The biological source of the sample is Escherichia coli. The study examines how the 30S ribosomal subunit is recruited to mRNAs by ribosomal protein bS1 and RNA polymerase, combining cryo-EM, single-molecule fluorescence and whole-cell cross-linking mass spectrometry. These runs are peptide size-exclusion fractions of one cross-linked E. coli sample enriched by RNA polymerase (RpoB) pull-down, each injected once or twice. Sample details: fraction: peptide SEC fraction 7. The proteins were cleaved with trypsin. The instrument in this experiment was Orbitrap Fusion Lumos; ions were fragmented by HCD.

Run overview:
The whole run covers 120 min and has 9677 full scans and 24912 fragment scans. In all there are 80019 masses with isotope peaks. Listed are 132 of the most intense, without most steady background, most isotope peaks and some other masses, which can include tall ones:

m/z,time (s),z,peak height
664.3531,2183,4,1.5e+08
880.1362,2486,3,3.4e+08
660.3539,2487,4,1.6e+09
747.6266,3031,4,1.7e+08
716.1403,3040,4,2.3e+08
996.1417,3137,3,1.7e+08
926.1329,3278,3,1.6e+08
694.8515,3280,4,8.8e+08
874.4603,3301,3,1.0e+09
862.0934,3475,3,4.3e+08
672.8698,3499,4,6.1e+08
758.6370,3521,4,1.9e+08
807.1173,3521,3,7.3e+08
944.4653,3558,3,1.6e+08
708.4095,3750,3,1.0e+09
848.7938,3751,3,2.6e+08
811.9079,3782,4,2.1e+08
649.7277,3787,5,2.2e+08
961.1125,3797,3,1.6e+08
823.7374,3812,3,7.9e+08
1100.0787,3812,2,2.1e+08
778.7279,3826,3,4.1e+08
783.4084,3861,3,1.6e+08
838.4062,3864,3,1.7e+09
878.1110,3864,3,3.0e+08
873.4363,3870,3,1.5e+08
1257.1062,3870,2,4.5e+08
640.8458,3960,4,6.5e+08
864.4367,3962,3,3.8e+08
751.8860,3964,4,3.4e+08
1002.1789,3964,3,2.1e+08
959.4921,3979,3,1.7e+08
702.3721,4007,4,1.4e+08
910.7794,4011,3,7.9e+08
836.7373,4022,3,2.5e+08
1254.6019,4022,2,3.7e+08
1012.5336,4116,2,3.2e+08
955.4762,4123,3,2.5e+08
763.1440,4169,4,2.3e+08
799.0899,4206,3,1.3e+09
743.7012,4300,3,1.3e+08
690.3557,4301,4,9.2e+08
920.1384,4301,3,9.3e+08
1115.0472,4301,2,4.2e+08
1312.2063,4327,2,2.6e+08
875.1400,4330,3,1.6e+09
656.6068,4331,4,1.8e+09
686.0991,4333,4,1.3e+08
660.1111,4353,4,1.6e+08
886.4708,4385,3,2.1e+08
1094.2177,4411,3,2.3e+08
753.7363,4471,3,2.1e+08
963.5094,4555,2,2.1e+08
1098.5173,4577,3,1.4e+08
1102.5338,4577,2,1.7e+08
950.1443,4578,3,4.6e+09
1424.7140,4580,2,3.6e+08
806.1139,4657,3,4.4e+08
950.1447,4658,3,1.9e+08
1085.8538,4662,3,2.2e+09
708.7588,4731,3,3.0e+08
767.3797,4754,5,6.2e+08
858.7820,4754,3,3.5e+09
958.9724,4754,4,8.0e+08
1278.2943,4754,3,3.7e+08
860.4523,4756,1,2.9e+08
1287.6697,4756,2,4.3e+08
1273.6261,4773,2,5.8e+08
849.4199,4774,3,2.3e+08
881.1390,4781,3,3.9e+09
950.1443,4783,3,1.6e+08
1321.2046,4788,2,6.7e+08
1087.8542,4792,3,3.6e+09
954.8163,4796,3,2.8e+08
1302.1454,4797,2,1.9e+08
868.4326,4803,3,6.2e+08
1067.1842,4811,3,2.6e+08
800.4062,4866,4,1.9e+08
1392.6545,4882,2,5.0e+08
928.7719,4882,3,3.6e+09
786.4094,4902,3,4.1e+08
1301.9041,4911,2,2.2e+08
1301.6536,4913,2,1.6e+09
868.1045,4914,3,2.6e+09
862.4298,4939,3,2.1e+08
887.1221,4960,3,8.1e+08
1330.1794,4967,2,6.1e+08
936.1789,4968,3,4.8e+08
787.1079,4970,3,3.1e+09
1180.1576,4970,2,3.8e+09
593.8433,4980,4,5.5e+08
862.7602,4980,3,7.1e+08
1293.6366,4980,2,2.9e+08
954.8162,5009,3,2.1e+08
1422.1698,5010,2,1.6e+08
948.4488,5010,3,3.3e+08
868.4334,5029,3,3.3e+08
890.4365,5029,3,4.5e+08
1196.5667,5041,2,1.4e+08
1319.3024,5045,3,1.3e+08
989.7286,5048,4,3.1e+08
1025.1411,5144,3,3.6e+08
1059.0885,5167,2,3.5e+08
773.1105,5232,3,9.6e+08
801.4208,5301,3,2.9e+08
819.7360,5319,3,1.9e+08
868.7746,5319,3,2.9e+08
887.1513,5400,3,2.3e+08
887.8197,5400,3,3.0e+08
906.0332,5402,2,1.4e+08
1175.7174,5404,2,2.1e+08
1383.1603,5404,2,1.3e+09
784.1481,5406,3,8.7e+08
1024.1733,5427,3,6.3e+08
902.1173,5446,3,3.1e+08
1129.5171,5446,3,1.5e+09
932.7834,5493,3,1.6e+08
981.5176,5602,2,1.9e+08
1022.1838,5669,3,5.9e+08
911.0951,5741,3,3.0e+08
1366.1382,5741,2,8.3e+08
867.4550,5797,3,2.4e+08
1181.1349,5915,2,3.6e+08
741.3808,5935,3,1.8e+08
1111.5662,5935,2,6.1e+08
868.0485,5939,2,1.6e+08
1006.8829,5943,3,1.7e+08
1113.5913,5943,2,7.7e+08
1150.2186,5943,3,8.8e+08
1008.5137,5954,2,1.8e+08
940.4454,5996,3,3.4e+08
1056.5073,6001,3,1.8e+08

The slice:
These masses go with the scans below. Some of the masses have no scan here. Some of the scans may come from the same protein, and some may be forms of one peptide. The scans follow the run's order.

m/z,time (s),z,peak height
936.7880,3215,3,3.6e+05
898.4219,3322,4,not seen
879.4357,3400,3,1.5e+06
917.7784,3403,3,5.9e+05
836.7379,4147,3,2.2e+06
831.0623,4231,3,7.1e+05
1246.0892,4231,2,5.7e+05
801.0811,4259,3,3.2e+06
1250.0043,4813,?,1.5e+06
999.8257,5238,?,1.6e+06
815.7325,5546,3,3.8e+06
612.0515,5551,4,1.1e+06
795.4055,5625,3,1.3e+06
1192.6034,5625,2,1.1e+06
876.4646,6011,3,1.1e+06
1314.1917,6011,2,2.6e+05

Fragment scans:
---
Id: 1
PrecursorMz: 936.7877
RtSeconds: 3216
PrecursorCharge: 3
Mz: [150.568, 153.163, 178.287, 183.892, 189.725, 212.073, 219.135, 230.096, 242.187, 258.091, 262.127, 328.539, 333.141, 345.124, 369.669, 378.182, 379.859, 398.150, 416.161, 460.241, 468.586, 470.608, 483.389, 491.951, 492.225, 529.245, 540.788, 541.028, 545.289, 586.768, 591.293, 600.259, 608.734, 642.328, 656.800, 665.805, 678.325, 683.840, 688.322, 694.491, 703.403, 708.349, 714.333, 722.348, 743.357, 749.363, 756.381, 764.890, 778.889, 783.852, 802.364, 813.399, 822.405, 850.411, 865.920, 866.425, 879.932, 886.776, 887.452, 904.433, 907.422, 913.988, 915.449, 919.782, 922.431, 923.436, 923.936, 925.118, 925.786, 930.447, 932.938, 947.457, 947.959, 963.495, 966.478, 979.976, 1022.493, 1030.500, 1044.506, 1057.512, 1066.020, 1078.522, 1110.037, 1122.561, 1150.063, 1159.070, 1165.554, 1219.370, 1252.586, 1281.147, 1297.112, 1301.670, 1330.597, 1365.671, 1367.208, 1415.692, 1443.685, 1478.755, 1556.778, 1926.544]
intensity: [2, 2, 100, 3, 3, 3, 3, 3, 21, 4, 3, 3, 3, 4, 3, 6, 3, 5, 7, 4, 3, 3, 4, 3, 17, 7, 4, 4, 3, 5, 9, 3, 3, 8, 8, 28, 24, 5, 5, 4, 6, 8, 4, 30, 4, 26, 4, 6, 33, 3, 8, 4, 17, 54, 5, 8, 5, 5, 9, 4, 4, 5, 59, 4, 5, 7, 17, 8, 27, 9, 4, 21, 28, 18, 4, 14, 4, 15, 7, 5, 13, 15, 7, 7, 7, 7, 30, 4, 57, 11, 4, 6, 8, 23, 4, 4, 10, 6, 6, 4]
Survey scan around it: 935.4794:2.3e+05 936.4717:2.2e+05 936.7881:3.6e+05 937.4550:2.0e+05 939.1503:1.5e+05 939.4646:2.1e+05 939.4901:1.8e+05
Candidates: {"GSRNLC[Carbamidomethyl]NIPC[Carbamidomethyl]SALLSSDITASVNC[Carbamidomethyl]AK": 0.99}
Source protein: Lysozyme C (LYZ, P00698, Gallus gallus), a common contaminant
Fragment matches:
230.096 internal PC[Carbamidomethyl]-CO
258.091 internal PC[Carbamidomethyl]
345.124 internal PC[Carbamidomethyl]S
378.182 y3
416.161 internal PC[Carbamidomethyl]SA
492.225 y4
529.245 internal PC[Carbamidomethyl]SAL
586.768 b10++
591.293 y5
642.328 internal PC[Carbamidomethyl]SALL
656.800 b12-H2O++
665.805 b12++
678.325 y6
688.322 b6
722.348 b13++
749.363 y7
778.889 b14++
802.364 b7
813.399 b15-H2O++
822.405 b15++
850.411 y8
865.920 b16++
866.425 b16++ M+1
887.452 a8
915.449 b8
923.436 b17++
947.457 y18++
947.959 y18++ M+1
963.495 y9
979.976 b18++
1030.500 b19++
1057.512 b20-NH3++
1066.020 b20++
1078.522 y10
1150.063 b22-H2O++
1159.070 b22++
1165.554 y11
1252.586 y12
1330.597 b12
1365.671 y13
1415.692 a13
1443.685 b13
1478.755 y14
1556.778 b14

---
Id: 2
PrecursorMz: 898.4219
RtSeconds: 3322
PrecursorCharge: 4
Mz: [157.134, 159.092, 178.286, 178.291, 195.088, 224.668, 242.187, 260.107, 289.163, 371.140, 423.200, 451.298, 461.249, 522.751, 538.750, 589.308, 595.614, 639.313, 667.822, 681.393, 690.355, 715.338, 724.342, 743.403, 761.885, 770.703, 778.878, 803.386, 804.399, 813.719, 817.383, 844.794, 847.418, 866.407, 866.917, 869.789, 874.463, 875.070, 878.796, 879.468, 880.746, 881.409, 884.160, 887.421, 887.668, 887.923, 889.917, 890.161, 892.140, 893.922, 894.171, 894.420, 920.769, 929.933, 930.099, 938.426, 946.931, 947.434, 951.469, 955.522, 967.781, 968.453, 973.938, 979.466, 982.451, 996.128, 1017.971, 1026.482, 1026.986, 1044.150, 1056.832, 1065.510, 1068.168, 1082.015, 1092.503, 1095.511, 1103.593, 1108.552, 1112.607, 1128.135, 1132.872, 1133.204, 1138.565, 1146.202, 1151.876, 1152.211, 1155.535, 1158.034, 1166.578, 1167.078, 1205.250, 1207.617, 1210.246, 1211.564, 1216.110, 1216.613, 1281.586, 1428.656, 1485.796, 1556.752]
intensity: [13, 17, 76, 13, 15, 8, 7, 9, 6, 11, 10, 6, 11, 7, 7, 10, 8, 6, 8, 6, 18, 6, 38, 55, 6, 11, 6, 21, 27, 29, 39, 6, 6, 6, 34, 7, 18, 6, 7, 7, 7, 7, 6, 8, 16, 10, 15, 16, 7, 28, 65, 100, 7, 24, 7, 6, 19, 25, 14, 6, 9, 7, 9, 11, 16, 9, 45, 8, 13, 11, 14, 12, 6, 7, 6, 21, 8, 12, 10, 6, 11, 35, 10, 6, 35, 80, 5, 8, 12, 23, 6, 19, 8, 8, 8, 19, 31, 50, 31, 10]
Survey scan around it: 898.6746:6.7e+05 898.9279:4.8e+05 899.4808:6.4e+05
Candidates: {"HGLDNYRGYSLGNWVC[Carbamidomethyl]AAKFESNFNTQATNR": 0.99}
Source protein: Lysozyme C (LYZ, P00698, Gallus gallus), a common contaminant
Fragment matches:
159.092 immonium W
195.088 b2
260.107 internal VC[Carbamidomethyl]
289.163 y2
423.200 b4
461.249 y4
538.750 b9++
589.308 y5
690.355 y6
715.338 y18+++
724.342 b13++
770.703 b20+++
778.878 y13++
804.399 y7
813.719 b21+++
817.383 b14++
866.917 b15++
880.746 b23+++
893.922 precursor-H2O++++
894.171 precursor-NH3++++
894.420 precursor-NH3++++ M+1
929.933 y16++
938.426 b16-NH3++
946.931 b16++
947.434 b16++ M+1
951.469 y8
967.781 b25+++
973.938 b17-NH3++
979.466 y17++
982.451 b17++
1017.971 b18++
1044.150 b27+++
1056.832 y27+++
1065.510 y9
1082.015 b19++
1132.872 y29+++
1133.204 y29+++ M+1
1151.876 y30+++
1152.211 y30+++ M+1
1158.034 y20++
1211.564 b21-NH3++
1281.586 y11
1428.656 y12
1556.752 y13

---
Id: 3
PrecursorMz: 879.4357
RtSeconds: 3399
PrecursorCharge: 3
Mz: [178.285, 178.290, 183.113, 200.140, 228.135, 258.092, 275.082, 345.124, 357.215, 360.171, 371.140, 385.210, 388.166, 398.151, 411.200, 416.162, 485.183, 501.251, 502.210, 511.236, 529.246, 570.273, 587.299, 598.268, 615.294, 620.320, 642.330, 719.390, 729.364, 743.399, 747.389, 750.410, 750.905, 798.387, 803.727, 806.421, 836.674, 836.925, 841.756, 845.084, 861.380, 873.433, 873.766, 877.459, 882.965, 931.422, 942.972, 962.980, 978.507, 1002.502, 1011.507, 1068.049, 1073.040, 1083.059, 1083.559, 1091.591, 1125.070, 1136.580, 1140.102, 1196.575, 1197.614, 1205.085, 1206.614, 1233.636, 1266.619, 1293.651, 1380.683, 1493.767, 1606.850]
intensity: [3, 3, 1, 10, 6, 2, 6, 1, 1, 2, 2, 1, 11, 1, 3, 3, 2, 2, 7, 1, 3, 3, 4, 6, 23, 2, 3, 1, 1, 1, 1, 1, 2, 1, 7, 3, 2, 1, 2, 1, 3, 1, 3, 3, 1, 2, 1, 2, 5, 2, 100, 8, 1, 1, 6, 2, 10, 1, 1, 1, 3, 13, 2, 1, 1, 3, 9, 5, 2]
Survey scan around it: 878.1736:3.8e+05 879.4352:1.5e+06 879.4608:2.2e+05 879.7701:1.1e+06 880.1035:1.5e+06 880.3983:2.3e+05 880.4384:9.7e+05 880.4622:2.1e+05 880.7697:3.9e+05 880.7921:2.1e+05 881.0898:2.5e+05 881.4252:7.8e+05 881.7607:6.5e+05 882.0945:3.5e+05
Candidates: {"NLC[Carbamidomethyl]NIPC[Carbamidomethyl]SALLSSDITASVNC[Carbamidomethyl]AKK": 0.99}
Source protein: Lysozyme C (LYZ, P00698, Gallus gallus), a common contaminant
Fragment matches:
200.140 a2
228.135 b2
258.092 internal PC[Carbamidomethyl]
275.082 internal C[Carbamidomethyl]N
345.124 internal PC[Carbamidomethyl]S
360.171 a3
371.140 b3-NH3
388.166 b3
416.162 internal PC[Carbamidomethyl]SA
485.183 b4-NH3
501.251 internal LC[Carbamidomethyl]NI
502.210 b4
529.246 internal PC[Carbamidomethyl]SAL
587.299 a5
598.268 b5-NH3
615.294 b5
620.320 y5
642.330 internal PC[Carbamidomethyl]SALL
719.390 y6
747.389 y14++
803.727 y22+++
806.421 y7
873.433 precursor-H2O+++
873.766 precursor-NH3+++
877.459 y8
882.965 y17++
962.980 y18++
978.507 y9
1002.502 y19-H2O++
1011.507 y19++
1068.049 y20++
1091.591 y10
1125.070 y21++
1196.575 y22-NH3++
1205.085 y22++
1206.614 y11
1293.651 y12
1380.683 y13
1493.767 y14
1606.850 y15

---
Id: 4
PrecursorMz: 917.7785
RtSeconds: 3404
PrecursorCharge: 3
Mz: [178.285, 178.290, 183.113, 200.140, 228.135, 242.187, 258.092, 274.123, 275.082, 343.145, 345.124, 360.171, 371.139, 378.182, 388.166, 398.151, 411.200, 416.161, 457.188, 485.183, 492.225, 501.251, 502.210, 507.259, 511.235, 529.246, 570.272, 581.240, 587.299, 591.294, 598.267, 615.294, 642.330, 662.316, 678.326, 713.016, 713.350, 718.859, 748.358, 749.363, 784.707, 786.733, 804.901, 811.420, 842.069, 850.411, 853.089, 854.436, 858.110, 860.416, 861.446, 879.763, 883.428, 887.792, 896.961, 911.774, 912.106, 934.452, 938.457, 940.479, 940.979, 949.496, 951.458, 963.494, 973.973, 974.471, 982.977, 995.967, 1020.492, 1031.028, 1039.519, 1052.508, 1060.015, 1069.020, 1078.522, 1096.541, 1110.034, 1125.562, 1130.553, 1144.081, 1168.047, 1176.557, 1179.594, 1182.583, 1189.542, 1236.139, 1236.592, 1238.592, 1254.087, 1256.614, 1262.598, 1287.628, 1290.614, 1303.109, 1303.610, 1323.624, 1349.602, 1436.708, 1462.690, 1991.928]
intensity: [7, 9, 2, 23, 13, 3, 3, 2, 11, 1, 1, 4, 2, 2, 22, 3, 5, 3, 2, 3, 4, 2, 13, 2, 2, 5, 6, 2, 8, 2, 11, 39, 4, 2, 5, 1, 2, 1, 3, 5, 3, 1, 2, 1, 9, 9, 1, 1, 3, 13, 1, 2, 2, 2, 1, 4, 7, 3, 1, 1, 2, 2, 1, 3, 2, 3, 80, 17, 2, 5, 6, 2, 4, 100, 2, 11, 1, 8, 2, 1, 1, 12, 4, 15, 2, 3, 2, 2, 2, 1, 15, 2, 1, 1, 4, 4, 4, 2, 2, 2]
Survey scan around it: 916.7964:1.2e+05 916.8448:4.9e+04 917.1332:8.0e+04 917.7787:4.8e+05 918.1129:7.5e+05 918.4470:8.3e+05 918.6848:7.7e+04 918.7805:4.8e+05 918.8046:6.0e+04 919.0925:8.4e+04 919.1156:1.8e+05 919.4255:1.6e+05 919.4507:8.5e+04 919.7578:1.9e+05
Relative to scan 1, the neutral mass is about 57.03 Da lighter. The peaks in common include that scan's y3, y4, y5, y6, y7, y8, y9 and y10. Shifted by that mass, divided by the ion's charge: that scan's b18++ to 951.458 (b17++ here), b22++ to 1130.553 (b21++ here).
Candidates: {"SRNLC[Carbamidomethyl]NIPC[Carbamidomethyl]SALLSSDITASVNC[Carbamidomethyl]AK": 0.90}
Source protein: Lysozyme C (LYZ, P00698, Gallus gallus), a common contaminant
Fragment matches:
200.140 y2-H2O
360.171 y3-H2O
378.182 y3
492.225 y4
591.294 y5
678.326 y6
749.363 y7
850.411 y8
911.774 precursor-H2O+++
912.106 precursor-NH3+++
938.457 b8-NH3
951.458 b17++
963.494 y9
1052.508 y20-NH3++
1078.522 y10
1130.553 b21++
1303.109 b24++
1303.610 b24++ M+1

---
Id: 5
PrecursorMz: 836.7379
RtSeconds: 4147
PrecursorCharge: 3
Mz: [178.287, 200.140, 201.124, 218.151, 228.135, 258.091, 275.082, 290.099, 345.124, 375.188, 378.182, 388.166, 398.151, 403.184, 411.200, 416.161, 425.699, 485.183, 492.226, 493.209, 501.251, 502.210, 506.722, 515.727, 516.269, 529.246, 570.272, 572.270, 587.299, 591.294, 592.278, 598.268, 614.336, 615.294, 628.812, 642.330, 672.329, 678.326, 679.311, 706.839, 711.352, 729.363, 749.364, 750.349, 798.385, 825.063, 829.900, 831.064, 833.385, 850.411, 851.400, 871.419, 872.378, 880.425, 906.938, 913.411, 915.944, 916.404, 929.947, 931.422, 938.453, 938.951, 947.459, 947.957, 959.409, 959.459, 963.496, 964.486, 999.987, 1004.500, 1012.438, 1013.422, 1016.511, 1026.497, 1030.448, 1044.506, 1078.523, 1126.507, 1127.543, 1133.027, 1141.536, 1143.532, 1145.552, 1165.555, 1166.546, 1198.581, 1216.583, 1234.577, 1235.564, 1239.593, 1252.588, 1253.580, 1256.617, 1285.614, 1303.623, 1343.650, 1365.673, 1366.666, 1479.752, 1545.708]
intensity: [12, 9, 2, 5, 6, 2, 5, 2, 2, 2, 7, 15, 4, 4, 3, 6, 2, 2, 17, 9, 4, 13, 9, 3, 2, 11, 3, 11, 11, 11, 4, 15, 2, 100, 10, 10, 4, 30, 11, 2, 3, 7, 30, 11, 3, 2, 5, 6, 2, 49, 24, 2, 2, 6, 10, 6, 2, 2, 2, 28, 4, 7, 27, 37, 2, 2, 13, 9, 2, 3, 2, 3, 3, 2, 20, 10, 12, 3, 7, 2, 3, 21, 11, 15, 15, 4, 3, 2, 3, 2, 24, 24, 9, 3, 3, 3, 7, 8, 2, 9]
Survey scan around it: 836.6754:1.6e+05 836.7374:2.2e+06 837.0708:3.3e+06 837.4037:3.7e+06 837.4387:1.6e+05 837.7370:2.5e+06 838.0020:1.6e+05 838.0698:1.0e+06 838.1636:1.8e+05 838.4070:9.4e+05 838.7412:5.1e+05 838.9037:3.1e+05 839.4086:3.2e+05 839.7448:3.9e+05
Relative to scan 3, the neutral mass is about 128.09 Da lighter. Shared peaks include that scan's b2, b3, b4 and b5. Moved by the same mass: that scan's y5 to 492.226 (y4 here), y6 to 591.294 (y5 here), y7 to 678.326 (y6 here), y8 to 749.364 (y7 here), y9 to 850.411 (y8 here).
Candidates: {"NLC[Carbamidomethyl]NIPC[Carbamidomethyl]SALLSSDITASVNC[Carbamidomethyl]AK": 0.99}
Source protein: Lysozyme C (LYZ, P00698, Gallus gallus), a common contaminant
Fragment matches:
200.140 a2
201.124 y2-NH3
218.151 y2
228.135 b2
258.091 internal PC[Carbamidomethyl]
275.082 internal C[Carbamidomethyl]N
290.099 internal SSD
345.124 internal PC[Carbamidomethyl]S
375.188 y7++
378.182 y3
388.166 b3
403.184 internal LSSD
416.161 internal PC[Carbamidomethyl]SA
485.183 b4-NH3
492.226 y4
501.251 internal LC[Carbamidomethyl]NI
502.210 b4
529.246 internal PC[Carbamidomethyl]SAL
587.299 a5
591.294 y5
598.268 b5-NH3
615.294 b5
642.330 internal PC[Carbamidomethyl]SALL
678.326 y6
749.364 y7
831.064 precursor-NH3+++
833.385 y8-NH3
850.411 y8
872.378 b7
938.453 y18-H2O++
938.951 y18-NH3++
947.459 y18++
947.957 y18++ M+1
959.409 b8
963.496 y9
1012.438 b9-H2O
1013.422 b9-NH3
1030.448 b9
1078.523 y10
1126.507 b10-NH3
1143.532 b10
1165.555 y11
1234.577 y12-H2O
1235.564 y12-NH3
1239.593 b11-NH3
1252.588 y12
1253.580 y12 M+1
1256.617 b11
1343.650 b12
1365.673 y13
1366.666 y13 M+1
1545.708 b14

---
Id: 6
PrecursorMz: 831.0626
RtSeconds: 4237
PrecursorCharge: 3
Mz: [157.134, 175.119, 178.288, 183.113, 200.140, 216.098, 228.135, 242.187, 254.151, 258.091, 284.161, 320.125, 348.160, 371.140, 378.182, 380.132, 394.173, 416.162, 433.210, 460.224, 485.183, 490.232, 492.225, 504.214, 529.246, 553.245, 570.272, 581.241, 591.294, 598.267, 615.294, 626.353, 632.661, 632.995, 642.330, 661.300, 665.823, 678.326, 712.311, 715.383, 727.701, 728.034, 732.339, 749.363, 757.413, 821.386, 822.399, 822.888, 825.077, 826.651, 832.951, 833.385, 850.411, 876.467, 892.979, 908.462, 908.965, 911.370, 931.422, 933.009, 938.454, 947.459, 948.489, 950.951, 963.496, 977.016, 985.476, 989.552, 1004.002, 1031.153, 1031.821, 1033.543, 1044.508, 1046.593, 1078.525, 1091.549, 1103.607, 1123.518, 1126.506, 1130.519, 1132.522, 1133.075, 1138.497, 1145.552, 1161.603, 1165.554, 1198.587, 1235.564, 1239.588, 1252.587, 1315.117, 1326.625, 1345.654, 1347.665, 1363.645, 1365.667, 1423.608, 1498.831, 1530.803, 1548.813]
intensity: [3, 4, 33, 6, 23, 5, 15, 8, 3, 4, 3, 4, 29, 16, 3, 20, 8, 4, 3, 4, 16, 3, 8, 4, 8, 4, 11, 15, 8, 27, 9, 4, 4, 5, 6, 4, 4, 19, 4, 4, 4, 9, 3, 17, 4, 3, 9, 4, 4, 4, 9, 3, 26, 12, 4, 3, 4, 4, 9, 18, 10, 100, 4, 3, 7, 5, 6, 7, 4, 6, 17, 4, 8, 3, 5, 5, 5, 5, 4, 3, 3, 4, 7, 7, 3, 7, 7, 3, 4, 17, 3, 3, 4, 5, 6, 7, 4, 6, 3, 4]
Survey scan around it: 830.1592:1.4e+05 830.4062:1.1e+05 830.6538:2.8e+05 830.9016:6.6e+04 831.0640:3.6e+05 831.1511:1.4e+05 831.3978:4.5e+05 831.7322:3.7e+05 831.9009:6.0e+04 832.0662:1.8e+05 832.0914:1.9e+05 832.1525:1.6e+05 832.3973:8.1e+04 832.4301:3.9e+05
Relative to scan 5, the neutral mass is about 17.03 Da lighter. Recurring here: scan 5's y7, y8, y9, y10, y11, y12, y13 and y18++. Shifted by that mass: scan 5's b4 to 485.183, b5 to 598.267, b10 to 1126.506, b11 to 1239.588, b12 to 1326.625.
Candidates: {"NLC[Carbamidomethyl]N[Ammonia-loss]IPC[Carbamidomethyl]SALLSSDITASVNC[Carbamidomethyl]AK": 0.85, "none of these": 0.15}
Source protein: Lysozyme C (LYZ, P00698, Gallus gallus), a common contaminant
Fragment matches:
200.140 a2
228.135 b2
258.091 internal PC[Carbamidomethyl]
371.140 b3-NH3
378.182 y3
416.162 internal PC[Carbamidomethyl]SA
485.183 b4
492.225 y4
529.246 internal PC[Carbamidomethyl]SAL
570.272 a5
581.241 b5-NH3
591.294 y5
598.267 b5
642.330 internal PC[Carbamidomethyl]SALL
661.300 y6-NH3
678.326 y6
732.339 y7-NH3
749.363 y7
833.385 y8-NH3
850.411 y8
938.454 y18-H2O++
947.459 y18++
963.496 y9
1004.002 y19++
1078.525 y10
1123.518 y21-H2O++
1126.506 b10
1132.522 y21++
1165.554 y11
1235.564 y12-NH3
1239.588 b11
1252.587 y12
1326.625 b12
1347.665 y13-H2O
1365.667 y13

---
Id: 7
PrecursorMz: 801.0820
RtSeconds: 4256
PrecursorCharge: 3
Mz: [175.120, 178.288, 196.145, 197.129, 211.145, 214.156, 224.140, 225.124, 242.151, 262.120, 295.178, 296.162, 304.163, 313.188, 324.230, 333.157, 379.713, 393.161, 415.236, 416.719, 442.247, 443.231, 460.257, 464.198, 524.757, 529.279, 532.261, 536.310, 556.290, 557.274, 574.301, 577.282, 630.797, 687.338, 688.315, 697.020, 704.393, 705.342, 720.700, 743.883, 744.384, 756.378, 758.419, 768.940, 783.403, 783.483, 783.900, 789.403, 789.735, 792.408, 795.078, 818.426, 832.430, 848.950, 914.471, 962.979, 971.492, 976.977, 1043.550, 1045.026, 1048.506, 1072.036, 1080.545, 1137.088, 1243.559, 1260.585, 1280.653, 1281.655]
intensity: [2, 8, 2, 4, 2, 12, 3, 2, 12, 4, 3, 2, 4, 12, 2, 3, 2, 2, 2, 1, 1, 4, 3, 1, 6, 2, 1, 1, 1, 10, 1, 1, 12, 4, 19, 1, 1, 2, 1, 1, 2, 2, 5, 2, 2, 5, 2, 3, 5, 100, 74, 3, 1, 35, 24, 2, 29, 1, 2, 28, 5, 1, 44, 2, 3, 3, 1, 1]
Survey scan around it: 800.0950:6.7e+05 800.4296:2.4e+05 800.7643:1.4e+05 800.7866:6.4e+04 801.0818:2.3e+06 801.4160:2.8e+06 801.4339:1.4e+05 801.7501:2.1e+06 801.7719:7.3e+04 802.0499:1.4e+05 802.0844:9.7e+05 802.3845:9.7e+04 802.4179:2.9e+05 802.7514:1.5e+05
Candidates: {"QLAFNMLPLLPDSEGSVREER": 0.99}
Source protein: USG-1 protein (usg, P08390)
Fragment matches:
175.120 y1
211.145 internal LP
214.156 a2
224.140 b2-H2O
225.124 b2-NH3
242.151 b2
262.120 internal FN
295.178 b3-H2O
296.162 b3-NH3
304.163 y2
313.188 b3
324.230 internal LPL
333.157 internal AFN
393.161 internal FNM
416.719 y7++
442.247 b4-H2O
443.231 b4-NH3
460.257 b4
464.198 internal AFNM
524.757 y9++
536.310 internal PLLPD
556.290 b5-H2O
557.274 b5-NH3
574.301 b5
630.797 y11++
687.338 y12++
688.315 b6-NH3
697.020 y18+++
705.342 b6
720.700 y19+++
743.883 y13++
744.384 y13++ M+1
783.403 y14-H2O++
783.900 y14-NH3++
792.408 y14++
795.078 precursor-H2O+++
818.426 b7
832.430 y7
848.950 y15++
914.471 y16++
962.979 y17-NH3++
971.492 y17++
1045.026 y18++
1048.506 y9
1072.036 y19-NH3++
1080.545 y19++
1137.088 y20++
1243.559 y11-NH3
1260.585 y11

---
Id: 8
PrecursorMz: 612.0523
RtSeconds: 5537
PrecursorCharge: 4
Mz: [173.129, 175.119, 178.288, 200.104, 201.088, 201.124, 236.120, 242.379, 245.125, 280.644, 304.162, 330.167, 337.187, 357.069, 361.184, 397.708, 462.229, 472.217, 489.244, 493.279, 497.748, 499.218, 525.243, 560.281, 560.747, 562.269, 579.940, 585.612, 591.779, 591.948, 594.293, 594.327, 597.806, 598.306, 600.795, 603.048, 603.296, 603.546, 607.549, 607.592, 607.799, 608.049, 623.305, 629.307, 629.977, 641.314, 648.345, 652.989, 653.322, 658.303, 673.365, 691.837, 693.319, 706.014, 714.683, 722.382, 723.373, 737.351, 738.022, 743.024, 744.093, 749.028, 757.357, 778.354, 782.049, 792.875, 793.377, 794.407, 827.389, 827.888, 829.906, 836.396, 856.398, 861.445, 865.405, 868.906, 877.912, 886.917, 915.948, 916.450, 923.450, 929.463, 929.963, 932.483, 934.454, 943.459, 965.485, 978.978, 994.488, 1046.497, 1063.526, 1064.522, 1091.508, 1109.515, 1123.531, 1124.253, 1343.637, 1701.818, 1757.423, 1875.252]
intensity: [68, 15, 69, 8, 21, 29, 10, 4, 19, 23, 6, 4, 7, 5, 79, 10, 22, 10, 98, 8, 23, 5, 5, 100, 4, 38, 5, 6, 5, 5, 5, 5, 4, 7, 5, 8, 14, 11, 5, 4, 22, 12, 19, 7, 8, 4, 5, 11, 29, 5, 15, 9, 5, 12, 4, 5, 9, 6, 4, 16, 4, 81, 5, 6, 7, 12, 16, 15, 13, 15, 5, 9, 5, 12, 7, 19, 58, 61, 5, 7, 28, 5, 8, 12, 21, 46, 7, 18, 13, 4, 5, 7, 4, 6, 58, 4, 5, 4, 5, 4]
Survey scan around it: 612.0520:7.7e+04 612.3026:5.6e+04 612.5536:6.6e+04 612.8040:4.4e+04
Candidates: {"TVEDAVKEMLEHMASTLAQGER": 0.99}
Source protein: Integration host factor subunit beta (ihfB, P0A6Y3)
Fragment matches:
173.129 a2
175.119 y1
200.104 internal AQ
201.124 b2
236.120 y4-H2O++
245.125 y4++
280.644 y5++
304.162 y2
330.167 b3
337.187 y6++
361.184 y3
472.217 y4-NH3
489.244 y4
560.281 y5
600.795 y11++
607.549 precursor-H2O++++
607.799 precursor-NH3++++
608.049 precursor-NH3++++ M+1
623.305 b11++
629.307 b17+++
652.989 b18+++
673.365 y6
691.837 b12++
706.014 y19+++
714.683 b20+++
749.028 y20+++
757.357 b13++
782.049 y21+++
792.875 b14++
793.377 b14++ M+1
827.389 b15-H2O++
827.888 b15-H2O++ M+1
836.396 b15++
861.445 y8
877.912 b16-H2O++
886.917 b16++
915.948 y16++
916.450 y16++ M+1
932.483 y9
934.454 b17-H2O++
943.459 b17++
965.485 y17++
978.978 b18++
1046.497 y10-NH3
1063.526 y10
1064.522 y10 M+1

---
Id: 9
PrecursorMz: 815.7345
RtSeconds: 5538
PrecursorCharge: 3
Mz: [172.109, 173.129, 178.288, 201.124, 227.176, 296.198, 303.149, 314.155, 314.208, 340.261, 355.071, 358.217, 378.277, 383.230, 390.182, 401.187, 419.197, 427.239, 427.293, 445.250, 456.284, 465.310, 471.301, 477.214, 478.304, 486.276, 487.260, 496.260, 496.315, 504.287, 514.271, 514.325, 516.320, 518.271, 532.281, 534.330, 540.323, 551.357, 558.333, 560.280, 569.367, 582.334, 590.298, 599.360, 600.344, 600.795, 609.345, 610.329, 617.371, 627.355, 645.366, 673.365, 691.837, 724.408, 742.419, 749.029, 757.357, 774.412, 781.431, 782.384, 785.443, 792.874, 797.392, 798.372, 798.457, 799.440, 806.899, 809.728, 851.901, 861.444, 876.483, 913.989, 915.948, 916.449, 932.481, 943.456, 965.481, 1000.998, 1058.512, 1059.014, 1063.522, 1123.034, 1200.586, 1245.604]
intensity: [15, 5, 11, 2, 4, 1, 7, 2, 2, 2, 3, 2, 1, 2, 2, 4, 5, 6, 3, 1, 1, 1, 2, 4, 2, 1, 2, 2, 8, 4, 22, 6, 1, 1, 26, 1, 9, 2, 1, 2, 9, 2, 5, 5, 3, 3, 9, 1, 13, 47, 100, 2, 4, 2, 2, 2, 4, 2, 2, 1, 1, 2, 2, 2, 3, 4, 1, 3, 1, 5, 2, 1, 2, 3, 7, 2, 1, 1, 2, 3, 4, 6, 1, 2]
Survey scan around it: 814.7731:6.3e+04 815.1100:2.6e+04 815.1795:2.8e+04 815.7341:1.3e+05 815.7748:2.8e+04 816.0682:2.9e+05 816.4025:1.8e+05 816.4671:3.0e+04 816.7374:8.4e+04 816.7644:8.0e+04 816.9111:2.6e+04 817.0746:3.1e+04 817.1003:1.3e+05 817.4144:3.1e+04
Same neutral mass as scan 8, at another charge and at about the same time. The peaks in common include that scan's y6, y8, y9, y10, y11++, y16++, y17++ and y20+++.
Candidates: {"TVEDAVKEMLEHMASTLAQGER": 0.90}
Source protein: Integration host factor subunit beta (ihfB, P0A6Y3)
Fragment matches:
173.129 a2
201.124 b2
560.280 y5
600.795 y11++
673.365 y6
691.837 b12++
749.029 y20+++
757.357 b13++
774.412 y7
792.874 b14++
809.728 precursor-H2O+++
851.901 y15++
861.444 y8
915.948 y16++
916.449 y16++ M+1
932.481 y9
943.456 b17++
965.481 y17++
1000.998 y18++
1058.512 y19++
1059.014 y19++ M+1
1063.522 y10
1123.034 y20++
1200.586 y11
1245.604 b11

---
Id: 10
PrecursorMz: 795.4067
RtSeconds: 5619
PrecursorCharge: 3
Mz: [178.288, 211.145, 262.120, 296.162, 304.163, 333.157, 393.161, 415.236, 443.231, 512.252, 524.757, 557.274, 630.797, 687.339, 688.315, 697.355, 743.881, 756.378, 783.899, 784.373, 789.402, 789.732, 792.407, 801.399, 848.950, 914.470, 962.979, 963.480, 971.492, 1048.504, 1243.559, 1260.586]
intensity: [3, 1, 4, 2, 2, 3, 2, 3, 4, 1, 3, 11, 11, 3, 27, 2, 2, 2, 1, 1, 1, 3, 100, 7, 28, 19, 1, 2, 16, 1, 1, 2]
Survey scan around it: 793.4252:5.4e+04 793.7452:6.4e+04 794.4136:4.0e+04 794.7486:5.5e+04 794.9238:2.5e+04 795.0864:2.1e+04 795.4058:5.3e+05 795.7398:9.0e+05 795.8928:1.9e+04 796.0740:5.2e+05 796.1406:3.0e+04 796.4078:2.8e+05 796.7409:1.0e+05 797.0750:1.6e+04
Compared with scan 7, this peptide measures about 17.03 Da lighter. The peaks in common include scan 7's y11, y11++, y12++, y13++, y14++, y15++, y16++ and y17++. Shifted by that mass: scan 7's b3 to 296.162, b4 to 443.231, b5 to 557.274, b6 to 688.315, b7 to 801.399.
Candidates: {"[Gln->pyro-Glu]-QLAFNMLPLLPDSEGSVREER": 0.99}
Source protein: USG-1 protein (usg, P08390)
Fragment matches:
211.145 internal LP
262.120 internal FN
296.162 b3
304.163 y2
333.157 internal AFN
393.161 internal FNM
415.236 a4
443.231 b4
524.757 y9++
557.274 b5
630.797 y11++
687.339 y12++
688.315 b6
743.881 y13++
783.899 y14-NH3++
784.373 b7-NH3
789.402 precursor-H2O+++
789.732 precursor-NH3+++
792.407 y14++
801.399 b7
848.950 y15++
914.470 y16++
962.979 y17-NH3++
963.480 y17-NH3++ M+1
971.492 y17++
1048.504 y9
1243.559 y11-NH3
1260.586 y11

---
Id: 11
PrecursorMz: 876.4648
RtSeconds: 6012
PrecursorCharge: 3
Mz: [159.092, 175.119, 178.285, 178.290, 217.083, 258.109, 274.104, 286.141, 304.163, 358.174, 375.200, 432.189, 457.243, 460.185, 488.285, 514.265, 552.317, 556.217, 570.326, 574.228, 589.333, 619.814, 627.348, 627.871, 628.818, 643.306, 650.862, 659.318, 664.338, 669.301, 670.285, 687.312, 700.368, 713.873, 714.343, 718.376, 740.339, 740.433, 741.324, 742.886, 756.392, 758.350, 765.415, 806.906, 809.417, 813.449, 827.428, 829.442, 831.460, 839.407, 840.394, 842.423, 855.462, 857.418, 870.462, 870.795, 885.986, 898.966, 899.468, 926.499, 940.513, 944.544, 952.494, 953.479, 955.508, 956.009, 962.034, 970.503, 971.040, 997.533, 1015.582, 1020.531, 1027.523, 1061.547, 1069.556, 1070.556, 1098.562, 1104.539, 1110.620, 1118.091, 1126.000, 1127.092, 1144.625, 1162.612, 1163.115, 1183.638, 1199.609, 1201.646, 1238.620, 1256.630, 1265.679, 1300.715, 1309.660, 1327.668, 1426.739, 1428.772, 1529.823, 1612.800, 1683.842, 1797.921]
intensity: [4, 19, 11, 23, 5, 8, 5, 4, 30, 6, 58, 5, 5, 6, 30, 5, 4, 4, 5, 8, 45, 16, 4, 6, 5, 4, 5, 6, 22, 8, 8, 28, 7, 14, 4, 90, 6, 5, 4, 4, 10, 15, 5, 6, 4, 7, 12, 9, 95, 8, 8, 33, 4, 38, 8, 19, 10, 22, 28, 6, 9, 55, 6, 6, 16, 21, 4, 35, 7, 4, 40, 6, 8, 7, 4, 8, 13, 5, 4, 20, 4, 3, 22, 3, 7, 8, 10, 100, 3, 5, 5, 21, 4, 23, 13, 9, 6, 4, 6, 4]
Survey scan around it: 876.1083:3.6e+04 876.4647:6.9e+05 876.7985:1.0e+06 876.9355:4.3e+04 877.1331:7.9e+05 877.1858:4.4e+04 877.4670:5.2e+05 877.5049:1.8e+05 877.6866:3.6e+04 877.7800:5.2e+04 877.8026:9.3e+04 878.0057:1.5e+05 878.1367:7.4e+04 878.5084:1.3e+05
Candidates: {"SEGWNIAVLGATGAVGEALLETLAER": 0.99}
Source protein: USG-1 protein (usg, P08390)
Fragment matches:
159.092 immonium W
175.119 y1
217.083 b2
258.109 internal GEA
274.104 b3
286.141 internal VGE
304.163 y2
358.174 y3-NH3
375.200 y3
432.189 a4
460.185 b4
488.285 y4
556.217 b5-H2O
574.228 b5
589.333 y5
650.862 y12++
659.318 a6
669.301 b6-H2O
670.285 b6-NH3
687.312 b6
700.368 y6-H2O
718.376 y6
740.339 b7-H2O
741.324 b7-NH3
758.350 b7
765.415 y15++
813.449 y7-H2O
829.442 y17++
831.460 y7
839.407 b8-H2O
840.394 b8-NH3
857.418 b8
870.462 precursor-H2O+++
870.795 precursor-NH3+++
885.986 y18++
944.544 y8
952.494 b9-H2O
953.479 b9-NH3
962.034 y20-H2O++
970.503 b9
971.040 y20++
1015.582 y9
1027.523 b10
1098.562 b11
1144.625 y10
1183.638 y11-H2O
1199.609 b12
1201.646 y11
1238.620 b13-H2O
1256.630 b13
1300.715 y12
1309.660 b14-H2O
1327.668 b14
1426.739 b15
1428.772 y14
1529.823 y15
1612.800 b17
1683.842 b18

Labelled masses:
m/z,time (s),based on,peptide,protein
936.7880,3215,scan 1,GSRNLC[Carbamidomethyl]NIPC[Carbamidomethyl]SALLSSDITASVNC[Carbamidomethyl]AK,"LYZ of Gallus gallus, a contaminant"
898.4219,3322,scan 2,HGLDNYRGYSLGNWVC[Carbamidomethyl]AAKFESNFNTQATNR,"LYZ of Gallus gallus, a contaminant"
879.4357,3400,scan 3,NLC[Carbamidomethyl]NIPC[Carbamidomethyl]SALLSSDITASVNC[Carbamidomethyl]AKK,"LYZ of Gallus gallus, a contaminant"
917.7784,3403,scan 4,SRNLC[Carbamidomethyl]NIPC[Carbamidomethyl]SALLSSDITASVNC[Carbamidomethyl]AK,"LYZ of Gallus gallus, a contaminant"
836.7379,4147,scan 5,NLC[Carbamidomethyl]NIPC[Carbamidomethyl]SALLSSDITASVNC[Carbamidomethyl]AK,"LYZ of Gallus gallus, a contaminant"
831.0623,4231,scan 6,NLC[Carbamidomethyl]N[Ammonia-loss]IPC[Carbamidomethyl]SALLSSDITASVNC[Carbamidomethyl]AK,"LYZ of Gallus gallus, a contaminant"
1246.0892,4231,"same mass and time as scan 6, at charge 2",NLC[Carbamidomethyl]N[Ammonia-loss]IPC[Carbamidomethyl]SALLSSDITASVNC[Carbamidomethyl]AK,"LYZ of Gallus gallus, a contaminant"
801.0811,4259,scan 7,QLAFNMLPLLPDSEGSVREER,usg
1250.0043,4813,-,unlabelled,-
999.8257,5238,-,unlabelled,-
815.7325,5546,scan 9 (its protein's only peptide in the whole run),TVEDAVKEMLEHMASTLAQGER,ihfB (rests on one peptide)
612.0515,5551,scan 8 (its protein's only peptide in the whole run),TVEDAVKEMLEHMASTLAQGER,ihfB (rests on one peptide)
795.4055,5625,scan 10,[Gln->pyro-Glu]-QLAFNMLPLLPDSEGSVREER,usg
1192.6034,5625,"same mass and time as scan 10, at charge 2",[Gln->pyro-Glu]-QLAFNMLPLLPDSEGSVREER,usg
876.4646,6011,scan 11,SEGWNIAVLGATGAVGEALLETLAER,usg
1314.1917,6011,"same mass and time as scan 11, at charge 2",SEGWNIAVLGATGAVGEALLETLAER,usg

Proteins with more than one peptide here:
- Scans 1, 2, 3, 4, 5 and 6: 5 peptides of Lysozyme C (LYZ, P00698, Gallus gallus), a common contaminant. These scans cover residues 33-63 and 89-115 of its 147 residues.
- Scans 7, 10 and 11: 2 peptides of USG-1 protein (usg, P08390). These scans cover residues 2-27 and 194-214 of its 337 residues.